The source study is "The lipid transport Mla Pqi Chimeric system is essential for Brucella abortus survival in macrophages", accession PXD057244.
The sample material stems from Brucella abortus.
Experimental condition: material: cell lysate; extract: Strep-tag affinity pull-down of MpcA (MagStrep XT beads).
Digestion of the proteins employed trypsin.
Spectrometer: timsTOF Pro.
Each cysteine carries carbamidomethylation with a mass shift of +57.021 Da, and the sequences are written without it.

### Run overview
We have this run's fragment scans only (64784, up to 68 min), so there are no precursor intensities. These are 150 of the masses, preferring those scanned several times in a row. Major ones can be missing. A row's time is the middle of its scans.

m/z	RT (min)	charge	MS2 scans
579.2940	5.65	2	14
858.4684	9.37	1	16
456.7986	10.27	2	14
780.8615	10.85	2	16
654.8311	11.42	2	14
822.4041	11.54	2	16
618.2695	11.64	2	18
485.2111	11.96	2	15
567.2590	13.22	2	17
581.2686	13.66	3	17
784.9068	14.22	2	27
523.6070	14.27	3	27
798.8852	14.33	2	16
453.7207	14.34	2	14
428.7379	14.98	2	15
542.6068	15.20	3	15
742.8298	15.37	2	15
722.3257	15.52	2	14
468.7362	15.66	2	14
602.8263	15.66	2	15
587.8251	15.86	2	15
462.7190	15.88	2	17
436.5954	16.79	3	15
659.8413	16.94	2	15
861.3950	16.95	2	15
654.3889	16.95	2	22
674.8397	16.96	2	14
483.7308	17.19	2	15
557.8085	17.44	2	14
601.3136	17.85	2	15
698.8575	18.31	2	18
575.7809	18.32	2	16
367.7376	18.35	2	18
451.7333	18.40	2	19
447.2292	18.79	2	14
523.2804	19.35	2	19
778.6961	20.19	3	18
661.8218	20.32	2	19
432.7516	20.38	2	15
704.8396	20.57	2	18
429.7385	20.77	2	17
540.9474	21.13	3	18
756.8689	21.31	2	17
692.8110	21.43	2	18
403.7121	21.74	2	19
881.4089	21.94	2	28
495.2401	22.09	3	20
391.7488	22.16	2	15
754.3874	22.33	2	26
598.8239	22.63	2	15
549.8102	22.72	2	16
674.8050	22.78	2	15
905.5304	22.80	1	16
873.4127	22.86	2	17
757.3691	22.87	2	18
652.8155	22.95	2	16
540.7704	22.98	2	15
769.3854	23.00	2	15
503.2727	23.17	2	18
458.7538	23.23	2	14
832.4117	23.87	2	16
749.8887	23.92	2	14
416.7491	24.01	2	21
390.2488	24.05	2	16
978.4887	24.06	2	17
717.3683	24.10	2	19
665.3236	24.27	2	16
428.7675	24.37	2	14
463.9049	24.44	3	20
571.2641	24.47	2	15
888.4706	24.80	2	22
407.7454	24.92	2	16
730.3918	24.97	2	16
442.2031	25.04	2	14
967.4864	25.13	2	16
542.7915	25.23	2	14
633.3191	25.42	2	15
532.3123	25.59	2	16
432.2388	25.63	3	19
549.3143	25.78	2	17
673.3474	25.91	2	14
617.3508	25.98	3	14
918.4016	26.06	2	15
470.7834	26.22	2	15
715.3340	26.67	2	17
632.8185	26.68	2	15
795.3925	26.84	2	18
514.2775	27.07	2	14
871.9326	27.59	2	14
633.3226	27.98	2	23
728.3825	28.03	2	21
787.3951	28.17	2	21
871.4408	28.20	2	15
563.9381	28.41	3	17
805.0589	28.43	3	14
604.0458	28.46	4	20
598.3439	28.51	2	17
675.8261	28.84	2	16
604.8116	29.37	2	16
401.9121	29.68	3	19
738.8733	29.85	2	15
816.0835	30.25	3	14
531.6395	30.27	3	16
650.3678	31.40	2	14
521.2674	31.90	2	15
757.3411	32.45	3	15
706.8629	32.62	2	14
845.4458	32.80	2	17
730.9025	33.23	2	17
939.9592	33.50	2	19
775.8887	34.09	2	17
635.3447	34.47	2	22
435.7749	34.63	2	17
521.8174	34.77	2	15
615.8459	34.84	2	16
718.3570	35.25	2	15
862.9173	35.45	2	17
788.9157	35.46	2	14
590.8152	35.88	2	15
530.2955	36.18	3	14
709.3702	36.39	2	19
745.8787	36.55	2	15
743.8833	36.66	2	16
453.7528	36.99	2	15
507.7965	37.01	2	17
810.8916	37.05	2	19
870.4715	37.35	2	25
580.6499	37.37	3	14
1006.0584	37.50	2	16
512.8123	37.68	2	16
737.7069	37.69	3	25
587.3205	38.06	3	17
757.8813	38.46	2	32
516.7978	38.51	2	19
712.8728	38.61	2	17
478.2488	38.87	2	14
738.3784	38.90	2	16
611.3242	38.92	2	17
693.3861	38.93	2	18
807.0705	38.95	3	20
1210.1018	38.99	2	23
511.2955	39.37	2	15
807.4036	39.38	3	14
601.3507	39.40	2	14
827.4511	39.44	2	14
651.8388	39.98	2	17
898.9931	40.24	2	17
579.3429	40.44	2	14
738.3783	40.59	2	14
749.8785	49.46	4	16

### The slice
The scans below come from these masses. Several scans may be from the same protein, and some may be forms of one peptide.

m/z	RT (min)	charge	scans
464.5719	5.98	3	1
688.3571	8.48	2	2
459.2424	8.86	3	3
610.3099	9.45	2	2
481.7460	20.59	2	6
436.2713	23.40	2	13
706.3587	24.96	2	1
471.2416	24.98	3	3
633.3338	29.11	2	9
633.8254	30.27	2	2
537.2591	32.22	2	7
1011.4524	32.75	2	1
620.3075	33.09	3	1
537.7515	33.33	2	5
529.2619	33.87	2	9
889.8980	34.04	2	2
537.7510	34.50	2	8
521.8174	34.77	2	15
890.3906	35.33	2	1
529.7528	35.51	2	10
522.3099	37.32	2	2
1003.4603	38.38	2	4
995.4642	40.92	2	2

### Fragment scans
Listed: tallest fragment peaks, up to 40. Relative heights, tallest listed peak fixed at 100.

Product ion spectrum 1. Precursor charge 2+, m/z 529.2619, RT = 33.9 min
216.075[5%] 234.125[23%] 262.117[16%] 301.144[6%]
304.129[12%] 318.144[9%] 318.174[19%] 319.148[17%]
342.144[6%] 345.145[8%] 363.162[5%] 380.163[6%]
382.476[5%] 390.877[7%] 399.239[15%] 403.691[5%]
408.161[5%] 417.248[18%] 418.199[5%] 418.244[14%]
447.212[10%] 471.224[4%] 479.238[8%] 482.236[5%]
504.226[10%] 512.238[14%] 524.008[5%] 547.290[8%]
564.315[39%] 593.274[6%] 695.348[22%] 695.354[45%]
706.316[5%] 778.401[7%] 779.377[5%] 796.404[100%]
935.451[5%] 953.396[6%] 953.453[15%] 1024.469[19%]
Assignments: y3+ +NGK (318.174), y4+ +V (417.248), y5+ +F (564.315), y6+ +M (695.354), y7+ +T (796.404), b2+ +NF (262.117), b3+ +T (363.162), y5-NH3+ (547.290), y7-H2O+ (778.401), y7-NH3+ (779.377), a2+ (234.125), internal FTM (380.163)
Candidates:
  NFTMFVNGK (confidence 99%)

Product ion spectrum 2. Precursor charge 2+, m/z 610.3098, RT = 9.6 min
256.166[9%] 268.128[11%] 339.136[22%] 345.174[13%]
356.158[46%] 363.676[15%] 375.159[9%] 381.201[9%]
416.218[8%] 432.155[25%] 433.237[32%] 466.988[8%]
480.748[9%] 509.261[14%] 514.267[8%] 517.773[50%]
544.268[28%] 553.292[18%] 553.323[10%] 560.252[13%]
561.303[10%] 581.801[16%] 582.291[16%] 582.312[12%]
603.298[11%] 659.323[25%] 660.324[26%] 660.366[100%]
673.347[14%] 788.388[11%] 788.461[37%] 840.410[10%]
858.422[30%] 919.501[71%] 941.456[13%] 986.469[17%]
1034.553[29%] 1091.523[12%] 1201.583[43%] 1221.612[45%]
Assignments: y4+ (433.237), y5+ +Q (561.303), y6+ +V (660.366), y7+ +K (788.461), y8+ +M (919.501), y9++ +D (517.773), y10++ +A (553.292), y11++ +G (581.801), b5+ (432.155), b6+ +K (560.252), b7+ +V (659.323), b9+ +QA (858.422), b10+ +Q (986.469), y3-NH3+ (345.174), y4-NH3+ (416.218), y5-NH3+ (544.268), y9-NH3++ (509.261), b9-H2O+ (840.410)
Candidates:
  GGADMKVQAQSK (confidence 99%)

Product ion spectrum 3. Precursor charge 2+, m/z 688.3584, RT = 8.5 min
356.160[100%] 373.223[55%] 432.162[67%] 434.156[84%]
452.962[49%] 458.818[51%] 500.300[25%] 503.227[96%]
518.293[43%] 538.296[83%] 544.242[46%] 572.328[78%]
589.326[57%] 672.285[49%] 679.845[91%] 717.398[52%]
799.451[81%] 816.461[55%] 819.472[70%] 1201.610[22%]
Relative to scan 2, the neutral mass is about 156.10 Da heavier. Recurring here: scan 2's b5+. Moved by the same mass: scan 2's y5+ to 717.398 (y6+ here), y6+ to 816.461 (y7+ here).
Assignments: y6+ (717.398), y7+ +V (816.461), y9++ +MK (538.296), b5+ (432.162), b12+ (1201.610), y3-NH3+ (373.223), y4-H2O+ (500.300), y7-NH3+ (799.451), prec-NH3++ (679.845)
Candidates:
  GGADMKVQAQSKR (confidence 90%)

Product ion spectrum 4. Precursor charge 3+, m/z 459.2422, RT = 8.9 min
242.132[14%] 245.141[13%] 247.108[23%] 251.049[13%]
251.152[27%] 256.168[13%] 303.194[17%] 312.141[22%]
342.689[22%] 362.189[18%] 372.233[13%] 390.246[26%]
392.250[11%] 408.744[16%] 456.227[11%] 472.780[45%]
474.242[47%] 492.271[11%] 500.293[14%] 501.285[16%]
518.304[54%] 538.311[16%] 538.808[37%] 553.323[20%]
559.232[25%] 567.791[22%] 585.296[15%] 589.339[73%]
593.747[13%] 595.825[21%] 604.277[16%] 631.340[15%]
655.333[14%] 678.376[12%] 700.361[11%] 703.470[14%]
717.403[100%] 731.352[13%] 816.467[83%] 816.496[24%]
Relative to scan 2, the neutral mass is about 156.10 Da heavier. Moved by the same mass, divided by the ion's charge: that scan's y4+ to 589.339 (y5+ here), y5+ to 717.403 (y6+ here), y6+ to 816.467 (y7+ here), y9++ to 595.825 (y10++ here), y10++ to 631.340 (y11++ here).
Assignments: y3+ +SKR (390.246), y4+ +Q (518.304), y5+ +A (589.339), y6+ +Q (717.403), y7+ +V (816.467), y7++ (408.744), y8++ +K (472.780), y9++ +M (538.311), y10++ +D (595.825), y11++ +A (631.340), y3-H2O+ (372.233), y4-H2O+ (500.293), y4-NH3+ (501.285), y6-NH3+ (700.361), internal DMKV (474.242)
Candidates:
  GGADMKVQAQSKR (confidence 99%)

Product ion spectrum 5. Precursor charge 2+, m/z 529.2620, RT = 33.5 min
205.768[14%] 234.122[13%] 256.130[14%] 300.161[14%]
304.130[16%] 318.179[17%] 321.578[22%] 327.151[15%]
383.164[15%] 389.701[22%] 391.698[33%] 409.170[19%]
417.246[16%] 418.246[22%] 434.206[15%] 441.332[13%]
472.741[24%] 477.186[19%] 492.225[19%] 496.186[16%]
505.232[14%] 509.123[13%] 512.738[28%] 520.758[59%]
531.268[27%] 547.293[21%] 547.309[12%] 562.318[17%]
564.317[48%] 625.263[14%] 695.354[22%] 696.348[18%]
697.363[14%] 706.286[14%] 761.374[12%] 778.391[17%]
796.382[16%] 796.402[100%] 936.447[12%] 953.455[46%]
Same precursor as scan 1 and at about the same time. Recurring here: scan 1's y3+, y4+, y5+, y6+ and y7+.
Assignments: y3+ +NGK (318.179), y4+ +V (417.246), y5+ +F (564.317), y6+ +M (695.354), y7+ +T (796.402), y5-NH3+ (547.293), y7-H2O+ (778.391), y7-H2O++ (389.701), b4-NH3+ (477.186), a2+ (234.122), internal MFVN (492.225)
Candidates:
  NFTMFVNGK (confidence 99%)

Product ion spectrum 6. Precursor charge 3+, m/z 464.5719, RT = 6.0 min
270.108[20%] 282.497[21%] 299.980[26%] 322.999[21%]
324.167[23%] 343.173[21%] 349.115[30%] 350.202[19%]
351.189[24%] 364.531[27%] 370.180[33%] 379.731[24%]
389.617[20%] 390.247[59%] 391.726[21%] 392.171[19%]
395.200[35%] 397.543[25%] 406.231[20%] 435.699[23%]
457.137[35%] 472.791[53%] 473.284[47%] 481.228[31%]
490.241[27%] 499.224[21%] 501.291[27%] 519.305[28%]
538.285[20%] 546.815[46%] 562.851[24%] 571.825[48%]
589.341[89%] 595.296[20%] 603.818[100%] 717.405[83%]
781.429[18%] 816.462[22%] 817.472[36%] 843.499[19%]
Compared with scan 4, this peptide measures about 15.99 Da heavier. Shared peaks include scan 4's y3+, y5+, y6+, y7+ and y8++. Shifted by that mass, divided by the ion's charge: scan 4's y10++ to 603.818.
Assignments: y3+ +SKR (390.247), y5+ +AQ (589.341), y6+ +Q (717.405), y7+ +V (816.462), y8++ +K (472.791), y10++ +DM(+15.99) (603.818), y6-H2O++ (350.202), y10-NH3++ (595.296)
Candidates:
  GGADM(+15.99)KVQAQSKR (confidence 99%)

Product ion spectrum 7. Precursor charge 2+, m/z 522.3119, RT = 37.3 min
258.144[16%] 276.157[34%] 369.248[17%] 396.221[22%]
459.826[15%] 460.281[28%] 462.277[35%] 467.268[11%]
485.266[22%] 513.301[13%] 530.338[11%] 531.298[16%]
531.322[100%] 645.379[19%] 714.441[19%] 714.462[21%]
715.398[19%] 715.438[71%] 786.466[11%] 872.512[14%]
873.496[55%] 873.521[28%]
Assignments: y2+ +Q(+0.98)K (276.157), y4+ +AI (460.281), y5+ +A (531.322), y7+ +AL (715.438), y8+ +A (786.466), y9+ +S (873.496), b3+ +GIS (258.144), b6+ +AAL (513.301), internal LAAI (369.248)
Candidates:
  GISAALAAIQ(+0.98)K (confidence 98%)

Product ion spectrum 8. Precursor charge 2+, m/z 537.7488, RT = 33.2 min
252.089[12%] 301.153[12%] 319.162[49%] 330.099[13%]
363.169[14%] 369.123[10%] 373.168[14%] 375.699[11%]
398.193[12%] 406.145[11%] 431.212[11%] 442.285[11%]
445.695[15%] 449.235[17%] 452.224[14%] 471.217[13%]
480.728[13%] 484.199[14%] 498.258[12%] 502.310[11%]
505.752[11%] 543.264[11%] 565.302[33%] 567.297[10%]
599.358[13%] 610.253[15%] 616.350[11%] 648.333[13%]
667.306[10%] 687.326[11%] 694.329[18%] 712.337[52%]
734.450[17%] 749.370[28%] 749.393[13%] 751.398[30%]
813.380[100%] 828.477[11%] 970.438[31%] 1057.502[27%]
Relative to scan 1, the neutral mass is about 16.97 Da heavier. Shared peaks include scan 1's b3+. Moved by the same mass: that scan's y6+ to 712.337, y7+ to 813.380.
Assignments: y3+ +N(+0.98)GK (319.162), y5+ +FV (565.302), y6+ +M(+15.99) (712.337), y7+ +T (813.380), y8++ +F (480.728), b3+ +NFT (363.169), y3-H2O+ (301.153), y6-CH4SO+ (648.333), y7-H2O++ (398.193), prec-CH4SO++ (505.752)
Candidates:
  NFTM(+15.99)FVN(+0.98)GK (confidence 85%)

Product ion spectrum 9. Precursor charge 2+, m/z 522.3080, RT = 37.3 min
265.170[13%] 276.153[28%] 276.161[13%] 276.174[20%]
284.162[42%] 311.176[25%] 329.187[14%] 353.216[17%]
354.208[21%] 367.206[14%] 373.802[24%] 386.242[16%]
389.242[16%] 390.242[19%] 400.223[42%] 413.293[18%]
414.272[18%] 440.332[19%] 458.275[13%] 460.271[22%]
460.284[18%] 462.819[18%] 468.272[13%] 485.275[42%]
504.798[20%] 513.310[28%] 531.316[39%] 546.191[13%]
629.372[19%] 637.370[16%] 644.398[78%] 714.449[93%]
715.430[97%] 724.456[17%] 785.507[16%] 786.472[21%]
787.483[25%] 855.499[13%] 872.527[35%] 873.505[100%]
The same precursor as scan 7 and at about the same time. The peaks in common include that scan's b6+, y2+, y4+, y5+, y7+, y8+ and y9+.
Assignments: y2+ +Q(+0.98)K (276.153), y3+ +I (389.242), y4+ +A (460.271), y5+ +A (531.316), y6+ +L (644.398), y7+ +A (715.430), y8+ +A (786.472), y9+ +S (873.505), b4+ (329.187), b5+ +A (400.223), b6+ +L (513.310), y9-H2O+ (855.499), b4-H2O+ (311.176), b8-H2O+ (637.370)
Candidates:
  GISAALAAIQ(+0.98)K (confidence 99%)

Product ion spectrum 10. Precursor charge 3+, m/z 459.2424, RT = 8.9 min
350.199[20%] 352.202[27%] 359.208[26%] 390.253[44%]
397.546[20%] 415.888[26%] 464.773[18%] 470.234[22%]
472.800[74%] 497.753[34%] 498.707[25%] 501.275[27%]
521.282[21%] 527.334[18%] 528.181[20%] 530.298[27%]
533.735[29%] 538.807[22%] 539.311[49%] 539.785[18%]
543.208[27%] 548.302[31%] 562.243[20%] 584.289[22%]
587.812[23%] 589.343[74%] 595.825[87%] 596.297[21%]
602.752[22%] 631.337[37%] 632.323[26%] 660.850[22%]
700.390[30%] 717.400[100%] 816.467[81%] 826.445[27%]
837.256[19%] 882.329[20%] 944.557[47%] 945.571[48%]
Same precursor as scan 4 and at about the same time. The peaks in common include scan 4's y3+, y5+, y6+, y7+, y10++ and y11++.
Assignments: y3+ +SKR (390.253), y5+ +AQ (589.343), y6+ +Q (717.400), y6++ (359.208), y7+ +V (816.467), y8+ +K (944.557), y10++ +DM (595.825), y10+++ (397.546), y11++ +A (631.337), y4-NH3+ (501.275), y6-H2O++ (350.199)
Candidates:
  GGADMKVQAQSKR (confidence 99%)

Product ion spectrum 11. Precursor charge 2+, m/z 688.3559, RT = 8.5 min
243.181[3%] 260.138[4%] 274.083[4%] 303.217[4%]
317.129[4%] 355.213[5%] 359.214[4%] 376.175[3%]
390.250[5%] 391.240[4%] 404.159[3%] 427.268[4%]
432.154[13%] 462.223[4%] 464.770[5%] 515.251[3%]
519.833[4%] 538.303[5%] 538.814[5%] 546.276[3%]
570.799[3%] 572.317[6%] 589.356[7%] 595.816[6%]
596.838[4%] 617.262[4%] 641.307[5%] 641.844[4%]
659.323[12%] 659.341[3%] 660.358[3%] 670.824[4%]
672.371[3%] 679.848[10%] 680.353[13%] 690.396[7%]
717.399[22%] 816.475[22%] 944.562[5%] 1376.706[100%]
Same precursor as scan 3 and at about the same time. Shared peaks include scan 3's b5+, y6+, y7+ and y9++.
Assignments: y2+ +KR (303.217), y3+ +S (390.250), y6+ +QAQ (717.399), y7+ +V (816.475), y8+ +K (944.562), y9++ +M (538.303), y10++ +D (595.816), b5+ (432.154), b7+ +KV (659.323), y5-NH3+ (572.317), b7-H2O+ (641.307), a5+ (404.159), prec-NH3++ (679.848), internal KVQA (427.268), prec-NH3++ isotope (680.353)
Candidates:
  GGADMKVQAQSKR (confidence 99%)

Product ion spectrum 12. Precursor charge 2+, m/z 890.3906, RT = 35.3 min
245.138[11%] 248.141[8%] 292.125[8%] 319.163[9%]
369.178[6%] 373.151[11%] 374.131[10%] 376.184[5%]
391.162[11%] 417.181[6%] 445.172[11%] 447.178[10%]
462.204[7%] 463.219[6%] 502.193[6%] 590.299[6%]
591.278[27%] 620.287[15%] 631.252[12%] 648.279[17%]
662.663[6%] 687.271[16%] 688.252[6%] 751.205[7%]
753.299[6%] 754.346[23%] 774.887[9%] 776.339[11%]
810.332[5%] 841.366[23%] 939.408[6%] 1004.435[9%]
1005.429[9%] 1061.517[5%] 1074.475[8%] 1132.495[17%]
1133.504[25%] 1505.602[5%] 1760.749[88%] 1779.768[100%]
Assignments: y3+ +N(+0.98)GK (319.163), y4+ +G (376.184), y5+ +S (463.219), y6+ +Q (591.278), y7+ +Y (754.346), y8+ +S (841.366), y9+ +Y (1004.435), y11+ +GA (1132.495), b3+ +QFD (391.162), b4+ +A (462.204), b5+ +W (648.279), b7+ +GA (776.339), b8+ +Y (939.408), b3-H2O+ (373.151), b3-NH3+ (374.131), b4-NH3+ (445.172), b5-NH3+ (631.252), a2+ (248.141), a5+ (620.287), prec+ (1779.768)
Candidates:
  QFDAWGAYSYQSGN(+0.98)GK (confidence 95%)

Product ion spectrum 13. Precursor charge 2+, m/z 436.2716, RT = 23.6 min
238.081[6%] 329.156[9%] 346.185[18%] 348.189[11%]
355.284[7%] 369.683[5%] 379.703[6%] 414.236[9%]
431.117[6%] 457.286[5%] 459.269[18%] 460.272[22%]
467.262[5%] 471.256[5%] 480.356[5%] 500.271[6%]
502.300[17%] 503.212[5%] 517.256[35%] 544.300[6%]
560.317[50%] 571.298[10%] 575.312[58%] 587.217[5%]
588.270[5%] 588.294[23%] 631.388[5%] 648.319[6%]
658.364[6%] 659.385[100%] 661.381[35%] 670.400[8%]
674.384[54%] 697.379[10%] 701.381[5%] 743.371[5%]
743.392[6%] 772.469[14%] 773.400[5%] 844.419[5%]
Assignments: y3+ +GNR (346.185), y4+ +I (459.269), y5+ +T (560.317), y6+ +V (659.385), y7+ +I (772.469), y3-NH3+ (329.156)
Candidates:
  VIVTIGNR (confidence 99%)

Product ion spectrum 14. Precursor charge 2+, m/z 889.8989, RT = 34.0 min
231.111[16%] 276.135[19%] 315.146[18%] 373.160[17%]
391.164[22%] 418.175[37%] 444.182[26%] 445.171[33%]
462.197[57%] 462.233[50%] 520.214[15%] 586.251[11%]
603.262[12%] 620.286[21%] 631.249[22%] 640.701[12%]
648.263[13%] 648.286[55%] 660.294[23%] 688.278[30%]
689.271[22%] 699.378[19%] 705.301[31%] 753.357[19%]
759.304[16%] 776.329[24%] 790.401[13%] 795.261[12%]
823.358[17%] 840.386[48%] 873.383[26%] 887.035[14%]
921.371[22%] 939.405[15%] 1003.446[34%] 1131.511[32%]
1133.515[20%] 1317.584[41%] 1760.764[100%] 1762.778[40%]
Against scan 12, this peptide measures about 0.98 Da lighter. Shared peaks include scan 12's b3+, b4+, b5+, b7+ and b8+. Shifted by that mass: scan 12's y5+ to 462.233, y7+ to 753.357, y8+ to 840.386, y9+ to 1003.446, y11+ to 1131.511.
Assignments: y5+ (462.233), y7+ +YQ (753.357), y8+ +S (840.386), y9+ +Y (1003.446), y11+ +GA (1131.511), y12+ +W (1317.584), b2+ +QF (276.135), b3+ +D (391.164), b4+ +A (462.197), b5+ +W (648.286), b6+ +G (705.301), b7+ +A (776.329), b8+ +Y (939.405), y8-NH3+ (823.358), b4-H2O+ (444.182), b4-NH3+ (445.171), b5-NH3+ (631.249), b6-NH3+ (688.278), b7-NH3+ (759.304), a5+ (620.286), internal AWG (315.146)
Candidates:
  QFDAWGAYSYQSGNGK (confidence 99%)

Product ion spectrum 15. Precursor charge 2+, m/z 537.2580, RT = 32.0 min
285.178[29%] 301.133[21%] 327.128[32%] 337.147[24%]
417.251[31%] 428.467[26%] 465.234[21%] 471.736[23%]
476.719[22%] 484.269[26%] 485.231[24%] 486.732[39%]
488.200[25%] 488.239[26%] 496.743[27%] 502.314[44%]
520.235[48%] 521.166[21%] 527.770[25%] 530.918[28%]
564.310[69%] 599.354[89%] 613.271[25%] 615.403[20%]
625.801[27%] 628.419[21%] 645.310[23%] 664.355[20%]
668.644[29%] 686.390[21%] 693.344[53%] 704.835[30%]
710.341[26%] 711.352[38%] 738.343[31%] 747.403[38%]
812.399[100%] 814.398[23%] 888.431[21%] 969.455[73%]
Compared with scan 8, the neutral mass is about 0.98 Da lighter. Shifted by that mass: scan 8's y5+ to 564.310, y6+ to 711.352, y7+ to 812.399.
Assignments: y4+ (417.251), y5+ +F (564.310), y6+ +M(+15.99) (711.352), y7+ +T (812.399), b6-H2O+ (738.343)
Candidates:
  NFTM(+15.99)FVNGK (confidence 99%)

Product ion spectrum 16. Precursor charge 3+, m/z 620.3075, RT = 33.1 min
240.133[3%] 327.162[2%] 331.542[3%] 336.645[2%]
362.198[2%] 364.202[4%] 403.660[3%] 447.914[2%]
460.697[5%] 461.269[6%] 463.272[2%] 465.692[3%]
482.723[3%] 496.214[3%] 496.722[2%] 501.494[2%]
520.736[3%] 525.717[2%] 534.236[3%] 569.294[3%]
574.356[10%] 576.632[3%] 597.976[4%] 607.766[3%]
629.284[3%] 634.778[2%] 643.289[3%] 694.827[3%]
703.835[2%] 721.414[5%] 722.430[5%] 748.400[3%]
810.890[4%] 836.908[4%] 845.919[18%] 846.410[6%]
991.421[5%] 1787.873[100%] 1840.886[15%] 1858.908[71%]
Assignments: y3+ +SQK (362.198), y4+ +V (461.269), y5+ +L (574.356), y6+ +F (721.414), y12++ (703.835), y15++ +ANV (845.919), y16+ +P (1787.873), b3+ +APA (240.133), b10+ (991.421), b10++ (496.214), b12++ +FF (643.289), y12-H2O++ (694.827), y15-H2O++ (836.908), b12-NH3++ (634.778), prec+ (1858.908)
Candidates:
  APANVDHGDNFFLVSQK (confidence 99%)

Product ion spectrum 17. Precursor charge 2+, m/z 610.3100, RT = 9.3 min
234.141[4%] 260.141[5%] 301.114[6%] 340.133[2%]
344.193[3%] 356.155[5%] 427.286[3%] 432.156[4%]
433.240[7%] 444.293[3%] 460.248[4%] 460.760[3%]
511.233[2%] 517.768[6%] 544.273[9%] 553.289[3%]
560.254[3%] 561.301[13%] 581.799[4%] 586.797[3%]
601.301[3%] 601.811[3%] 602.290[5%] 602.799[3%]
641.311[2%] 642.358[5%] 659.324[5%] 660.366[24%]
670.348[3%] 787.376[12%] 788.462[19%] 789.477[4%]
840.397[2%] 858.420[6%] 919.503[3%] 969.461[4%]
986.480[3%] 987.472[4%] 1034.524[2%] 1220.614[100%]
Same precursor as scan 2 and at about the same time. The peaks in common include scan 2's y4+, y5+, y6+, y7+, y8+, y9++, y10++ and y11++.
Assignments: y2+ +SK (234.141), y4+ +AQ (433.240), y5+ +Q (561.301), y6+ +V (660.366), y7+ +K (788.462), y8+ +M (919.503), y8++ (460.248), y9+ +D (1034.524), y9++ (517.768), y10++ +A (553.289), y11++ +G (581.799), b4+ (301.114), b5+ +M (432.156), b6+ +K (560.254), b7+ +V (659.324), b8+ +Q (787.376), b9+ +A (858.420), b10+ +Q (986.480), y3-H2O+ (344.193), y5-NH3+ (544.273), y6-H2O+ (642.358), b7-H2O+ (641.311), b9-H2O+ (840.397), b10-NH3+ (969.461), prec-H2O++ (601.301), internal MK (260.141)
Candidates:
  GGADMKVQAQSK (confidence 99%)

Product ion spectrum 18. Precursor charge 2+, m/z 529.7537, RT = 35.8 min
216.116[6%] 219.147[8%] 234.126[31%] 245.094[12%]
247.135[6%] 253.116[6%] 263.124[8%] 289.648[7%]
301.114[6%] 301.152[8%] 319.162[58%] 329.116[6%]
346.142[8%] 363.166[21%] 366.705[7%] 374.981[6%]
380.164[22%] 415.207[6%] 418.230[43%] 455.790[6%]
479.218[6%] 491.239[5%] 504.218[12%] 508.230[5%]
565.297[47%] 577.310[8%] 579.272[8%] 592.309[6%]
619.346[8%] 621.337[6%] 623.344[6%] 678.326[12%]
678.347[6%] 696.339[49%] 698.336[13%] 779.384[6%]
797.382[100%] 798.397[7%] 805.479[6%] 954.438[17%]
Relative to scan 5, this peptide measures about 0.98 Da heavier. Shifted by that mass: scan 5's y3+ to 319.162, y4+ to 418.230, y5+ to 565.297, y6+ to 696.339, y7+ to 797.382.
Assignments: y3+ +N(+0.98)GK (319.162), y4+ +V (418.230), y5+ +F (565.297), y6+ +M (696.339), y7+ +T (797.382), b3+ +NFT (363.166), y3-H2O+ (301.152), b2-NH3+ (245.094), b3-NH3+ (346.142), a2+ (234.126), internal FTM (380.164)
Candidates:
  NFTMFVN(+0.98)GK (confidence 95%)

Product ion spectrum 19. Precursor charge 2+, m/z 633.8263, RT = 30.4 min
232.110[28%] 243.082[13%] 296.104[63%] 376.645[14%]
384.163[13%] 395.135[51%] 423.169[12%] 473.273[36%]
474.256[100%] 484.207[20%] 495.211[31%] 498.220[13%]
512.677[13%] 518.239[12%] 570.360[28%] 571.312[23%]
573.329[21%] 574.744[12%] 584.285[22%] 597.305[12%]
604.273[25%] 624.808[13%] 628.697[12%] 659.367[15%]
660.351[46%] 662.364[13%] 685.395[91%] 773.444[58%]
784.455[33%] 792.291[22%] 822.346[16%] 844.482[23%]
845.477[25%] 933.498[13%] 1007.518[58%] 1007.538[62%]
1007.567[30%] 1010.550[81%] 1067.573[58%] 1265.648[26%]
Assignments: y4+ (474.256), y5+ +V (573.329), y6+ +S (660.351), y7+ +L (773.444), y8+ +A (844.482), y9+ +Y (1007.538), y10++ +C (584.285), b3+ +VCY (423.169), a2+ (232.110), prec-H2O++ (624.808), internal CYA (395.135)
Candidates:
  VCYALSVPTQ(+0.98)K (confidence 95%)

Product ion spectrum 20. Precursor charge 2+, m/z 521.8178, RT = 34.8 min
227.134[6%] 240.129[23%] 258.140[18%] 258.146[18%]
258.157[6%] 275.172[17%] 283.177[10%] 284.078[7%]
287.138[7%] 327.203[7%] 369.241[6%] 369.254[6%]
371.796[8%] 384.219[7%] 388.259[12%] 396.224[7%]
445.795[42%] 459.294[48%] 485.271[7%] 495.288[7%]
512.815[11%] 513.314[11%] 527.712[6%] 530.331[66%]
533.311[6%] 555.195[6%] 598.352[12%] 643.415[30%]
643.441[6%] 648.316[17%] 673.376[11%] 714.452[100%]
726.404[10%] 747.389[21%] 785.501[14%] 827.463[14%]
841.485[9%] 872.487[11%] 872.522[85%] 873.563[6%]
Relative to scan 9, the neutral mass is about 0.98 Da lighter. Moved by the same mass: that scan's y2+ to 275.172, y3+ to 388.259, y4+ to 459.294, y5+ to 530.331, y6+ to 643.415.
Assignments: y2+ +QK (275.172), y3+ +I (388.259), y4+ +A (459.294), y5+ +A (530.331), y6+ +L (643.415), y7+ +A (714.452), y9+ +SA (872.522), b3+ +GIS (258.146), prec-H2O++ (512.815), internal AALA (327.203), prec-H2O++ isotope (513.314)
Candidates:
  GISAALAAIQK (confidence 99%)

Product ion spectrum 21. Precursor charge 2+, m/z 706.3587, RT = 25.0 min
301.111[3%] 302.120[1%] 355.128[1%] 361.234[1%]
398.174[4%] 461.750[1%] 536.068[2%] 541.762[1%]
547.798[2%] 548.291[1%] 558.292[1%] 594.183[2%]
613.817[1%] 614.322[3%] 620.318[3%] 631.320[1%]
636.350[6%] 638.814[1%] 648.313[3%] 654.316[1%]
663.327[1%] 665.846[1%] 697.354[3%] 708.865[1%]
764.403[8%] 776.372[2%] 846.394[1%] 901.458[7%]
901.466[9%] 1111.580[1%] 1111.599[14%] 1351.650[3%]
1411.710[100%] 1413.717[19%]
Assignments: y5+ (636.350), y6+ +Q (764.403), y7+ +H (901.466), y9+ +PI (1111.599), y10++ +D (613.817), b3+ +AND (301.111), b4+ +P (398.174), b6+ +IH (648.313), b7+ +Q (776.372), y9-NH3++ (547.798), a6+ (620.318), prec-H2O++ (697.354), prec+ (1411.710)
Candidates:
  ANDPIHQFQVSR (confidence 99%)

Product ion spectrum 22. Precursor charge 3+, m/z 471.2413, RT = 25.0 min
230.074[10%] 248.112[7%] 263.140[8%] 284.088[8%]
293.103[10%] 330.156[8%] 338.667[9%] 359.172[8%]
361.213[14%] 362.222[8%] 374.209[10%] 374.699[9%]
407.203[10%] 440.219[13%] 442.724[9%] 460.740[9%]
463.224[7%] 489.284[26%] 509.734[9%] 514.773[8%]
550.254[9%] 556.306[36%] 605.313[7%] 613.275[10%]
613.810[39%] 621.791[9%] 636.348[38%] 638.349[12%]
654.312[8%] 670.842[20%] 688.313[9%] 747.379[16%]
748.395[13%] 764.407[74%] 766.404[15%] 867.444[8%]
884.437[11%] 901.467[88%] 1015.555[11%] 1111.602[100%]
The same neutral mass as scan 21, at another charge and at about the same time. The peaks in common include that scan's y5+, y6+, y7+ and y9+.
Assignments: y4+ (489.284), y5+ +F (636.348), y6+ +Q (764.407), y7+ +H (901.467), y9+ +PI (1111.602), y9++ (556.306), y11++ +ND (670.842), y6-NH3+ (747.379), y7-NH3+ (884.437), y7-NH3++ (442.724), b3-NH3+ (284.088), internal NDPI (440.219)
Candidates:
  ANDPIHQFQVSR (confidence 99%)

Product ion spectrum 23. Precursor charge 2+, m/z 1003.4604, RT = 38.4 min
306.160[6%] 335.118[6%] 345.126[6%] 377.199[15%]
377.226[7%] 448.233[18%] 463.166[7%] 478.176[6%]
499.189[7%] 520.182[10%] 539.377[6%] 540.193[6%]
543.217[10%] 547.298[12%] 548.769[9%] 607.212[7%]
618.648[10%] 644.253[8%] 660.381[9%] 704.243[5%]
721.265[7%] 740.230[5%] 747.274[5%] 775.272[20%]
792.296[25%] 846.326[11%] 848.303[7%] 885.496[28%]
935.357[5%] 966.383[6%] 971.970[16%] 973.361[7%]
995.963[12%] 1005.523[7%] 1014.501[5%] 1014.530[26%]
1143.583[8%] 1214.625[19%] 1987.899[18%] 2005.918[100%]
Assignments: y2+ +MR (306.160), y3+ +A (377.199), y4+ +A (448.233), y5+ +V (547.298), y6+ +L (660.381), y8+ +PQ (885.496), y9+ +E (1014.530), y10+ +E (1143.583), y11+ +A (1214.625), b4+ (478.176), b5+ +E (607.212), b6+ +N (721.265), b7+ +A (792.296), b5-CH4SO+ (543.217), b6-NH3+ (704.243), b7-NH3+ (775.272), prec+ (2005.918), internal WM(+15.99)E (463.166), internal GWM(+15.99)E (520.182)
Candidates:
  SGWM(+15.99)ENAAEEPQLVAAMR (confidence 98%)

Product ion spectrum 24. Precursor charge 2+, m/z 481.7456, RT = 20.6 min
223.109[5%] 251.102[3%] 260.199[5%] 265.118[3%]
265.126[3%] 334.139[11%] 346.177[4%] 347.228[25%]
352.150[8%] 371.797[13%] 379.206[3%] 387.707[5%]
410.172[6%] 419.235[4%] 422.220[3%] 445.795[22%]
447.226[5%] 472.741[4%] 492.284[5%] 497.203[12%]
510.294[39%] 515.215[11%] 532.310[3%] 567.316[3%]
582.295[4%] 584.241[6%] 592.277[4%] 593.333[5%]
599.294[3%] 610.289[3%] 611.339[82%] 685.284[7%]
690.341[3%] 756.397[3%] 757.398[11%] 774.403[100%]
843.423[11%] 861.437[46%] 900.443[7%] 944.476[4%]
Assignments: y2+ +LK (260.199), y3+ +S (347.228), y4+ +Y (510.294), y5+ +T (611.339), y6+ +Y (774.403), y6++ (387.707), y7+ +S (861.437), b3+ +TSY (352.150), y4-H2O+ (492.284), y5-H2O+ (593.333), y6-H2O+ (756.397), y7-H2O+ (843.423), y7-H2O++ (422.220), b3-H2O+ (334.139), b6-H2O+ (685.284), prec-H2O++ (472.741), internal SY-CO (223.109), internal SY (251.102), internal YT (265.118), internal SYTY (515.215)
Candidates:
  TSYTYSLK (confidence 99%)

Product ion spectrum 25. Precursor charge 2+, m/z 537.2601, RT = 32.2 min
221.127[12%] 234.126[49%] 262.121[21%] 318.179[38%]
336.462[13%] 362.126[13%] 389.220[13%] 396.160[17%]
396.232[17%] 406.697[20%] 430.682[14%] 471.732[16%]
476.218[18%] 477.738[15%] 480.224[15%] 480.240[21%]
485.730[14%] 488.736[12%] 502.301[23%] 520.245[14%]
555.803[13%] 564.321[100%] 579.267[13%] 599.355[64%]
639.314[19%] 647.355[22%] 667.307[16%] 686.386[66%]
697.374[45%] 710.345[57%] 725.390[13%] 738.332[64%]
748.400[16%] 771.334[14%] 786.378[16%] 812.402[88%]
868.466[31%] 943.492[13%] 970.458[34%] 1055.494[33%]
Relative to scan 8, this peptide measures about 0.98 Da lighter. Moved by the same mass, divided by the ion's charge: that scan's y3+ to 318.179, y5+ to 564.321, y7+ to 812.402, y8++ to 480.240.
Assignments: y3+ +NGK (318.179), y5+ +FV (564.321), y7+ +TM(+15.99) (812.402), y8++ +F (480.240), b2+ +NF (262.121), y6-CH4SO+ (647.355), y7-CH4SO+ (748.400), y8-NH3++ (471.732), b6-H2O+ (738.332), a2+ (234.126), internal FTM(+15.99) (396.160)
Candidates:
  NFTM(+15.99)FVNGK (confidence 98%)

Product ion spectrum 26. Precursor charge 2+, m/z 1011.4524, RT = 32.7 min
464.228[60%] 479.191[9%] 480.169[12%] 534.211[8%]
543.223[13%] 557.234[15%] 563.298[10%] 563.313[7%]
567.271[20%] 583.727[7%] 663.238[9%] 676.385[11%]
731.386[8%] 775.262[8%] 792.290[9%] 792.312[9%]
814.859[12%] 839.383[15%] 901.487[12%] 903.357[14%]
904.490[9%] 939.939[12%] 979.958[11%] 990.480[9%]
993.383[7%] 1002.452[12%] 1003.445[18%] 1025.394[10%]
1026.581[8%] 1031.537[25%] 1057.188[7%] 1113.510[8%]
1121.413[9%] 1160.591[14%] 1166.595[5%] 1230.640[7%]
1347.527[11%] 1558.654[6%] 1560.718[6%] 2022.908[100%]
Against scan 23, this peptide measures about 15.98 Da heavier. The peaks in common include that scan's b7+. Moved by the same mass: scan 23's y4+ to 464.228, y8+ to 901.487.
Assignments: y4+ (464.228), y5+ +V (563.298), y6+ +L (676.385), y8+ +PQ (901.487), b7+ (792.290), b10+ +AEE (1121.413), b14+ (1558.654), b7-NH3+ (775.262), prec-H2O++ (1002.452)
Candidates:
  SGWM(+15.99)ENAAEEPQLVAAM(+15.99)R (confidence 90%)

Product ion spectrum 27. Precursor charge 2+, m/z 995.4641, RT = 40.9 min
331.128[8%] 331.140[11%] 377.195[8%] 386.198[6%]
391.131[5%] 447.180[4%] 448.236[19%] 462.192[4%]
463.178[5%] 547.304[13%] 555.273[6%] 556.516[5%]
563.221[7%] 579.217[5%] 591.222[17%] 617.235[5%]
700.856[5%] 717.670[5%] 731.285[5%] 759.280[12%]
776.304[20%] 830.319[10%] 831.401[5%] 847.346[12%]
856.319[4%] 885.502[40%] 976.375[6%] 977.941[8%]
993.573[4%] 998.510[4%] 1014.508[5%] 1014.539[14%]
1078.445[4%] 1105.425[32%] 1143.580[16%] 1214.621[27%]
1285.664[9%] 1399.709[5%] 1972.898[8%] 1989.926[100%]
Compared with scan 23, the neutral mass is about 15.99 Da lighter. The peaks in common include scan 23's y3+, y4+, y5+, y8+, y9+, y10+ and y11+. Moved by the same mass: scan 23's b5+ to 591.222, b7+ to 776.304.
Assignments: y3+ +AMR (377.195), y4+ +A (448.236), y5+ +V (547.304), y8+ +PQL (885.502), y9+ +E (1014.539), y10+ +E (1143.580), y11+ +A (1214.621), y12+ +A (1285.664), y13+ +N (1399.709), b3+ +SGW (331.140), b5+ +ME (591.222), b7+ +NA (776.304), b8+ +A (847.346), b9+ +E (976.375), b10+ +E (1105.425), b7-NH3+ (759.280), b8-NH3+ (830.319), prec+ (1989.926)
Candidates:
  SGWMENAAEEPQLVAAMR (confidence 99%)

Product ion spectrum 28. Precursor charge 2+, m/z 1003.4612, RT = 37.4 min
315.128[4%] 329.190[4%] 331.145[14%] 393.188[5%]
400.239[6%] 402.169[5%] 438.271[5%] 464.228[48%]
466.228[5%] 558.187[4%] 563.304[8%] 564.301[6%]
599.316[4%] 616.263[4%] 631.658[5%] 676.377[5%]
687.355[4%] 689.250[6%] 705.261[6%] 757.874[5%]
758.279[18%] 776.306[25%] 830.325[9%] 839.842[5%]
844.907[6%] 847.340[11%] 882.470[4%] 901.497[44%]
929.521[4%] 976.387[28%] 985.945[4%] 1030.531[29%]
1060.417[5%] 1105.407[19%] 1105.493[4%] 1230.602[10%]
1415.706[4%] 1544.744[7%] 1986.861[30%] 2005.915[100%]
Compared with scan 26, the neutral mass is about 15.98 Da lighter. The peaks in common include that scan's y4+, y5+, y6+ and y8+. Shifted by that mass: that scan's b7+ to 776.306, b10+ to 1105.407.
Assignments: y3+ +AM(+15.99)R (393.188), y4+ +A (464.228), y5+ +V (563.304), y6+ +L (676.377), y8+ +PQ (901.497), y9+ +E (1030.531), y11+ +AE (1230.602), y13+ +NA (1415.706), y14+ +E (1544.744), b3+ +SGW (331.145), b6+ +MEN (705.261), b7+ +A (776.306), b8+ +A (847.340), b9+ +E (976.387), b10+ +E (1105.407), y3-CH4SO+ (329.190), b7-H2O+ (758.279), b8-NH3+ (830.325), prec+ (2005.915), internal ENA (315.128), internal PQLV (438.271)
Candidates:
  SGWMENAAEEPQLVAAM(+15.99)R (confidence 99%)

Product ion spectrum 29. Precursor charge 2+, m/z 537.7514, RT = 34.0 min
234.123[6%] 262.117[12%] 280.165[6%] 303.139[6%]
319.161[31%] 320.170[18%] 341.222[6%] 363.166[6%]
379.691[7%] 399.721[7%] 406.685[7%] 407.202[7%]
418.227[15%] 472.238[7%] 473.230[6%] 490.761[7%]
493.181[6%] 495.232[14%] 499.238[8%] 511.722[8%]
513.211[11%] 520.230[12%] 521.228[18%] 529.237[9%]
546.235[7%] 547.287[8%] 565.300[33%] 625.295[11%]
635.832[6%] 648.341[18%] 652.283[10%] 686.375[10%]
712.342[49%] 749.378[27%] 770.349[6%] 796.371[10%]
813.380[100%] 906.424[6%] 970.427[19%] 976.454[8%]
Same precursor as scan 8. Shared peaks include scan 8's b3+, y3+, y5+, y6+ and y7+.
Assignments: y3+ +N(+0.98)GK (319.161), y4+ +V (418.227), y5+ +F (565.300), y6+ +M(+15.99) (712.342), y7+ +T (813.380), y7++ (407.202), b2+ +NF (262.117), b3+ +T (363.166), y7-CH4SO+ (749.378), b4-NH3+ (493.181), a2+ (234.123), prec-NH3++ (529.237)
Candidates:
  NFTM(+15.99)FVN(+0.98)GK (confidence 95%)

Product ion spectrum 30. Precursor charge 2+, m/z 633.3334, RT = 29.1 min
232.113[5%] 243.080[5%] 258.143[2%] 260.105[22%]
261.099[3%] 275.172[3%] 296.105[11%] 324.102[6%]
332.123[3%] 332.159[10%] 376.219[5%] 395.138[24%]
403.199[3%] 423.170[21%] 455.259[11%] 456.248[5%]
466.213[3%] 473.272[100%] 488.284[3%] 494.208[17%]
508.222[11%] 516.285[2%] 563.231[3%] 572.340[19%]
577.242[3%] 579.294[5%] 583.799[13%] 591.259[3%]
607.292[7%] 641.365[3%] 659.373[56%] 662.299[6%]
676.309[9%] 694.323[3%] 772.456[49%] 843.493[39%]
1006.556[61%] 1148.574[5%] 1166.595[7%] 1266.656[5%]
Compared with scan 19, the neutral mass is about 0.99 Da lighter. The peaks in common include scan 19's b3+. Moved by the same mass: scan 19's y4+ to 473.272, y5+ to 572.340, y6+ to 659.373, y7+ to 772.456, y8+ to 843.493.
Assignments: y2+ +QK (275.172), y3+ +T (376.219), y4+ +P (473.272), y5+ +V (572.340), y6+ +S (659.373), y7+ +L (772.456), y8+ +A (843.493), y9+ +Y (1006.556), y10+ +C (1166.595), y10++ (583.799), b2+ +VC (260.105), b3+ +Y (423.170), b4+ +A (494.208), b5+ +L (607.292), b6+ +S (694.323), y2-NH3+ (258.143), y4-H2O+ (455.259), y4-NH3+ (456.248), y6-H2O+ (641.365), y10-H2O+ (1148.574), b6-H2O+ (676.309), a2+ (232.113), a4+ (466.213), a5+ (579.294), internal CY-CO (296.105), internal CY (324.102), internal CYA (395.138), internal CYAL (508.222)
Candidates:
  VCYALSVPTQK (confidence 99%)

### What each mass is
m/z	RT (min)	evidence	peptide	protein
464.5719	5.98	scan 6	GGADM(+15.99)KVQAQSKR	Uncharacterized protein (Q57FT8)
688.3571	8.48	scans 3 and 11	GGADMKVQAQSKR	Uncharacterized protein (Q57FT8)
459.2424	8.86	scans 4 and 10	GGADMKVQAQSKR	Uncharacterized protein (Q57FT8)
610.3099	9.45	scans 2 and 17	GGADMKVQAQSK	Uncharacterized protein (Q57FT8)
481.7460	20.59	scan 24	TSYTYSLK	Uncharacterized protein (Q57FT8)
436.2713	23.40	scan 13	VIVTIGNR	Uncharacterized protein (Q57FT8)
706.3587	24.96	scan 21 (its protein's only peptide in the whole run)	ANDPIHQFQVSR	atpB (rests on one peptide)
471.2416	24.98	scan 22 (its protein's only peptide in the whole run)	ANDPIHQFQVSR	atpB (rests on one peptide)
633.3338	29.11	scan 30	VCYALSVPTQK	Uncharacterized protein (Q57FT8)
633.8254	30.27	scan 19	VCYALSVPTQ(+0.98)K	Uncharacterized protein (Q57FT8)
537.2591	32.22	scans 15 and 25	NFTM(+15.99)FVNGK	Uncharacterized protein (Q57FT8)
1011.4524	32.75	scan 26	SGWM(+15.99)ENAAEEPQLVAAM(+15.99)R	Uncharacterized protein (Q57FT8)
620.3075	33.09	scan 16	APANVDHGDNFFLVSQK	Uncharacterized protein (Q57FT8)
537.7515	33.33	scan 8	NFTM(+15.99)FVN(+0.98)GK	Uncharacterized protein (Q57FT8)
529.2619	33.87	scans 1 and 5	NFTMFVNGK	Uncharacterized protein (Q57FT8)
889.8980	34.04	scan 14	QFDAWGAYSYQSGNGK	Uncharacterized protein (Q57FT8)
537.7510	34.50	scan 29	NFTM(+15.99)FVN(+0.98)GK	Uncharacterized protein (Q57FT8)
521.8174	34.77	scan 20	GISAALAAIQK	Uncharacterized protein (Q57FT8)
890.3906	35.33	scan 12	QFDAWGAYSYQSGN(+0.98)GK	Uncharacterized protein (Q57FT8)
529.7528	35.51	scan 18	NFTMFVN(+0.98)GK	Uncharacterized protein (Q57FT8)
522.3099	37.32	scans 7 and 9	GISAALAAIQ(+0.98)K	Uncharacterized protein (Q57FT8)
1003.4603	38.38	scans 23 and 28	SGWMENAAEEPQLVAAM(+15.99)R	Uncharacterized protein (Q57FT8)
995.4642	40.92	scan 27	SGWMENAAEEPQLVAAMR	Uncharacterized protein (Q57FT8)

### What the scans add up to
- Scans 1, 2, 3, 4, 5, 6, 7, 8, 9, 10, 11, 12, 13, 14, 15, 16, 17, 18, 19, 20, 23, 24, 25, 26, 27, 28, 29 and 30: 10 peptides of Uncharacterized protein (BruAb1_0078, Q57FT8). These scans cover residues 30-73, 96-143 and 147-165 of its 167 residues.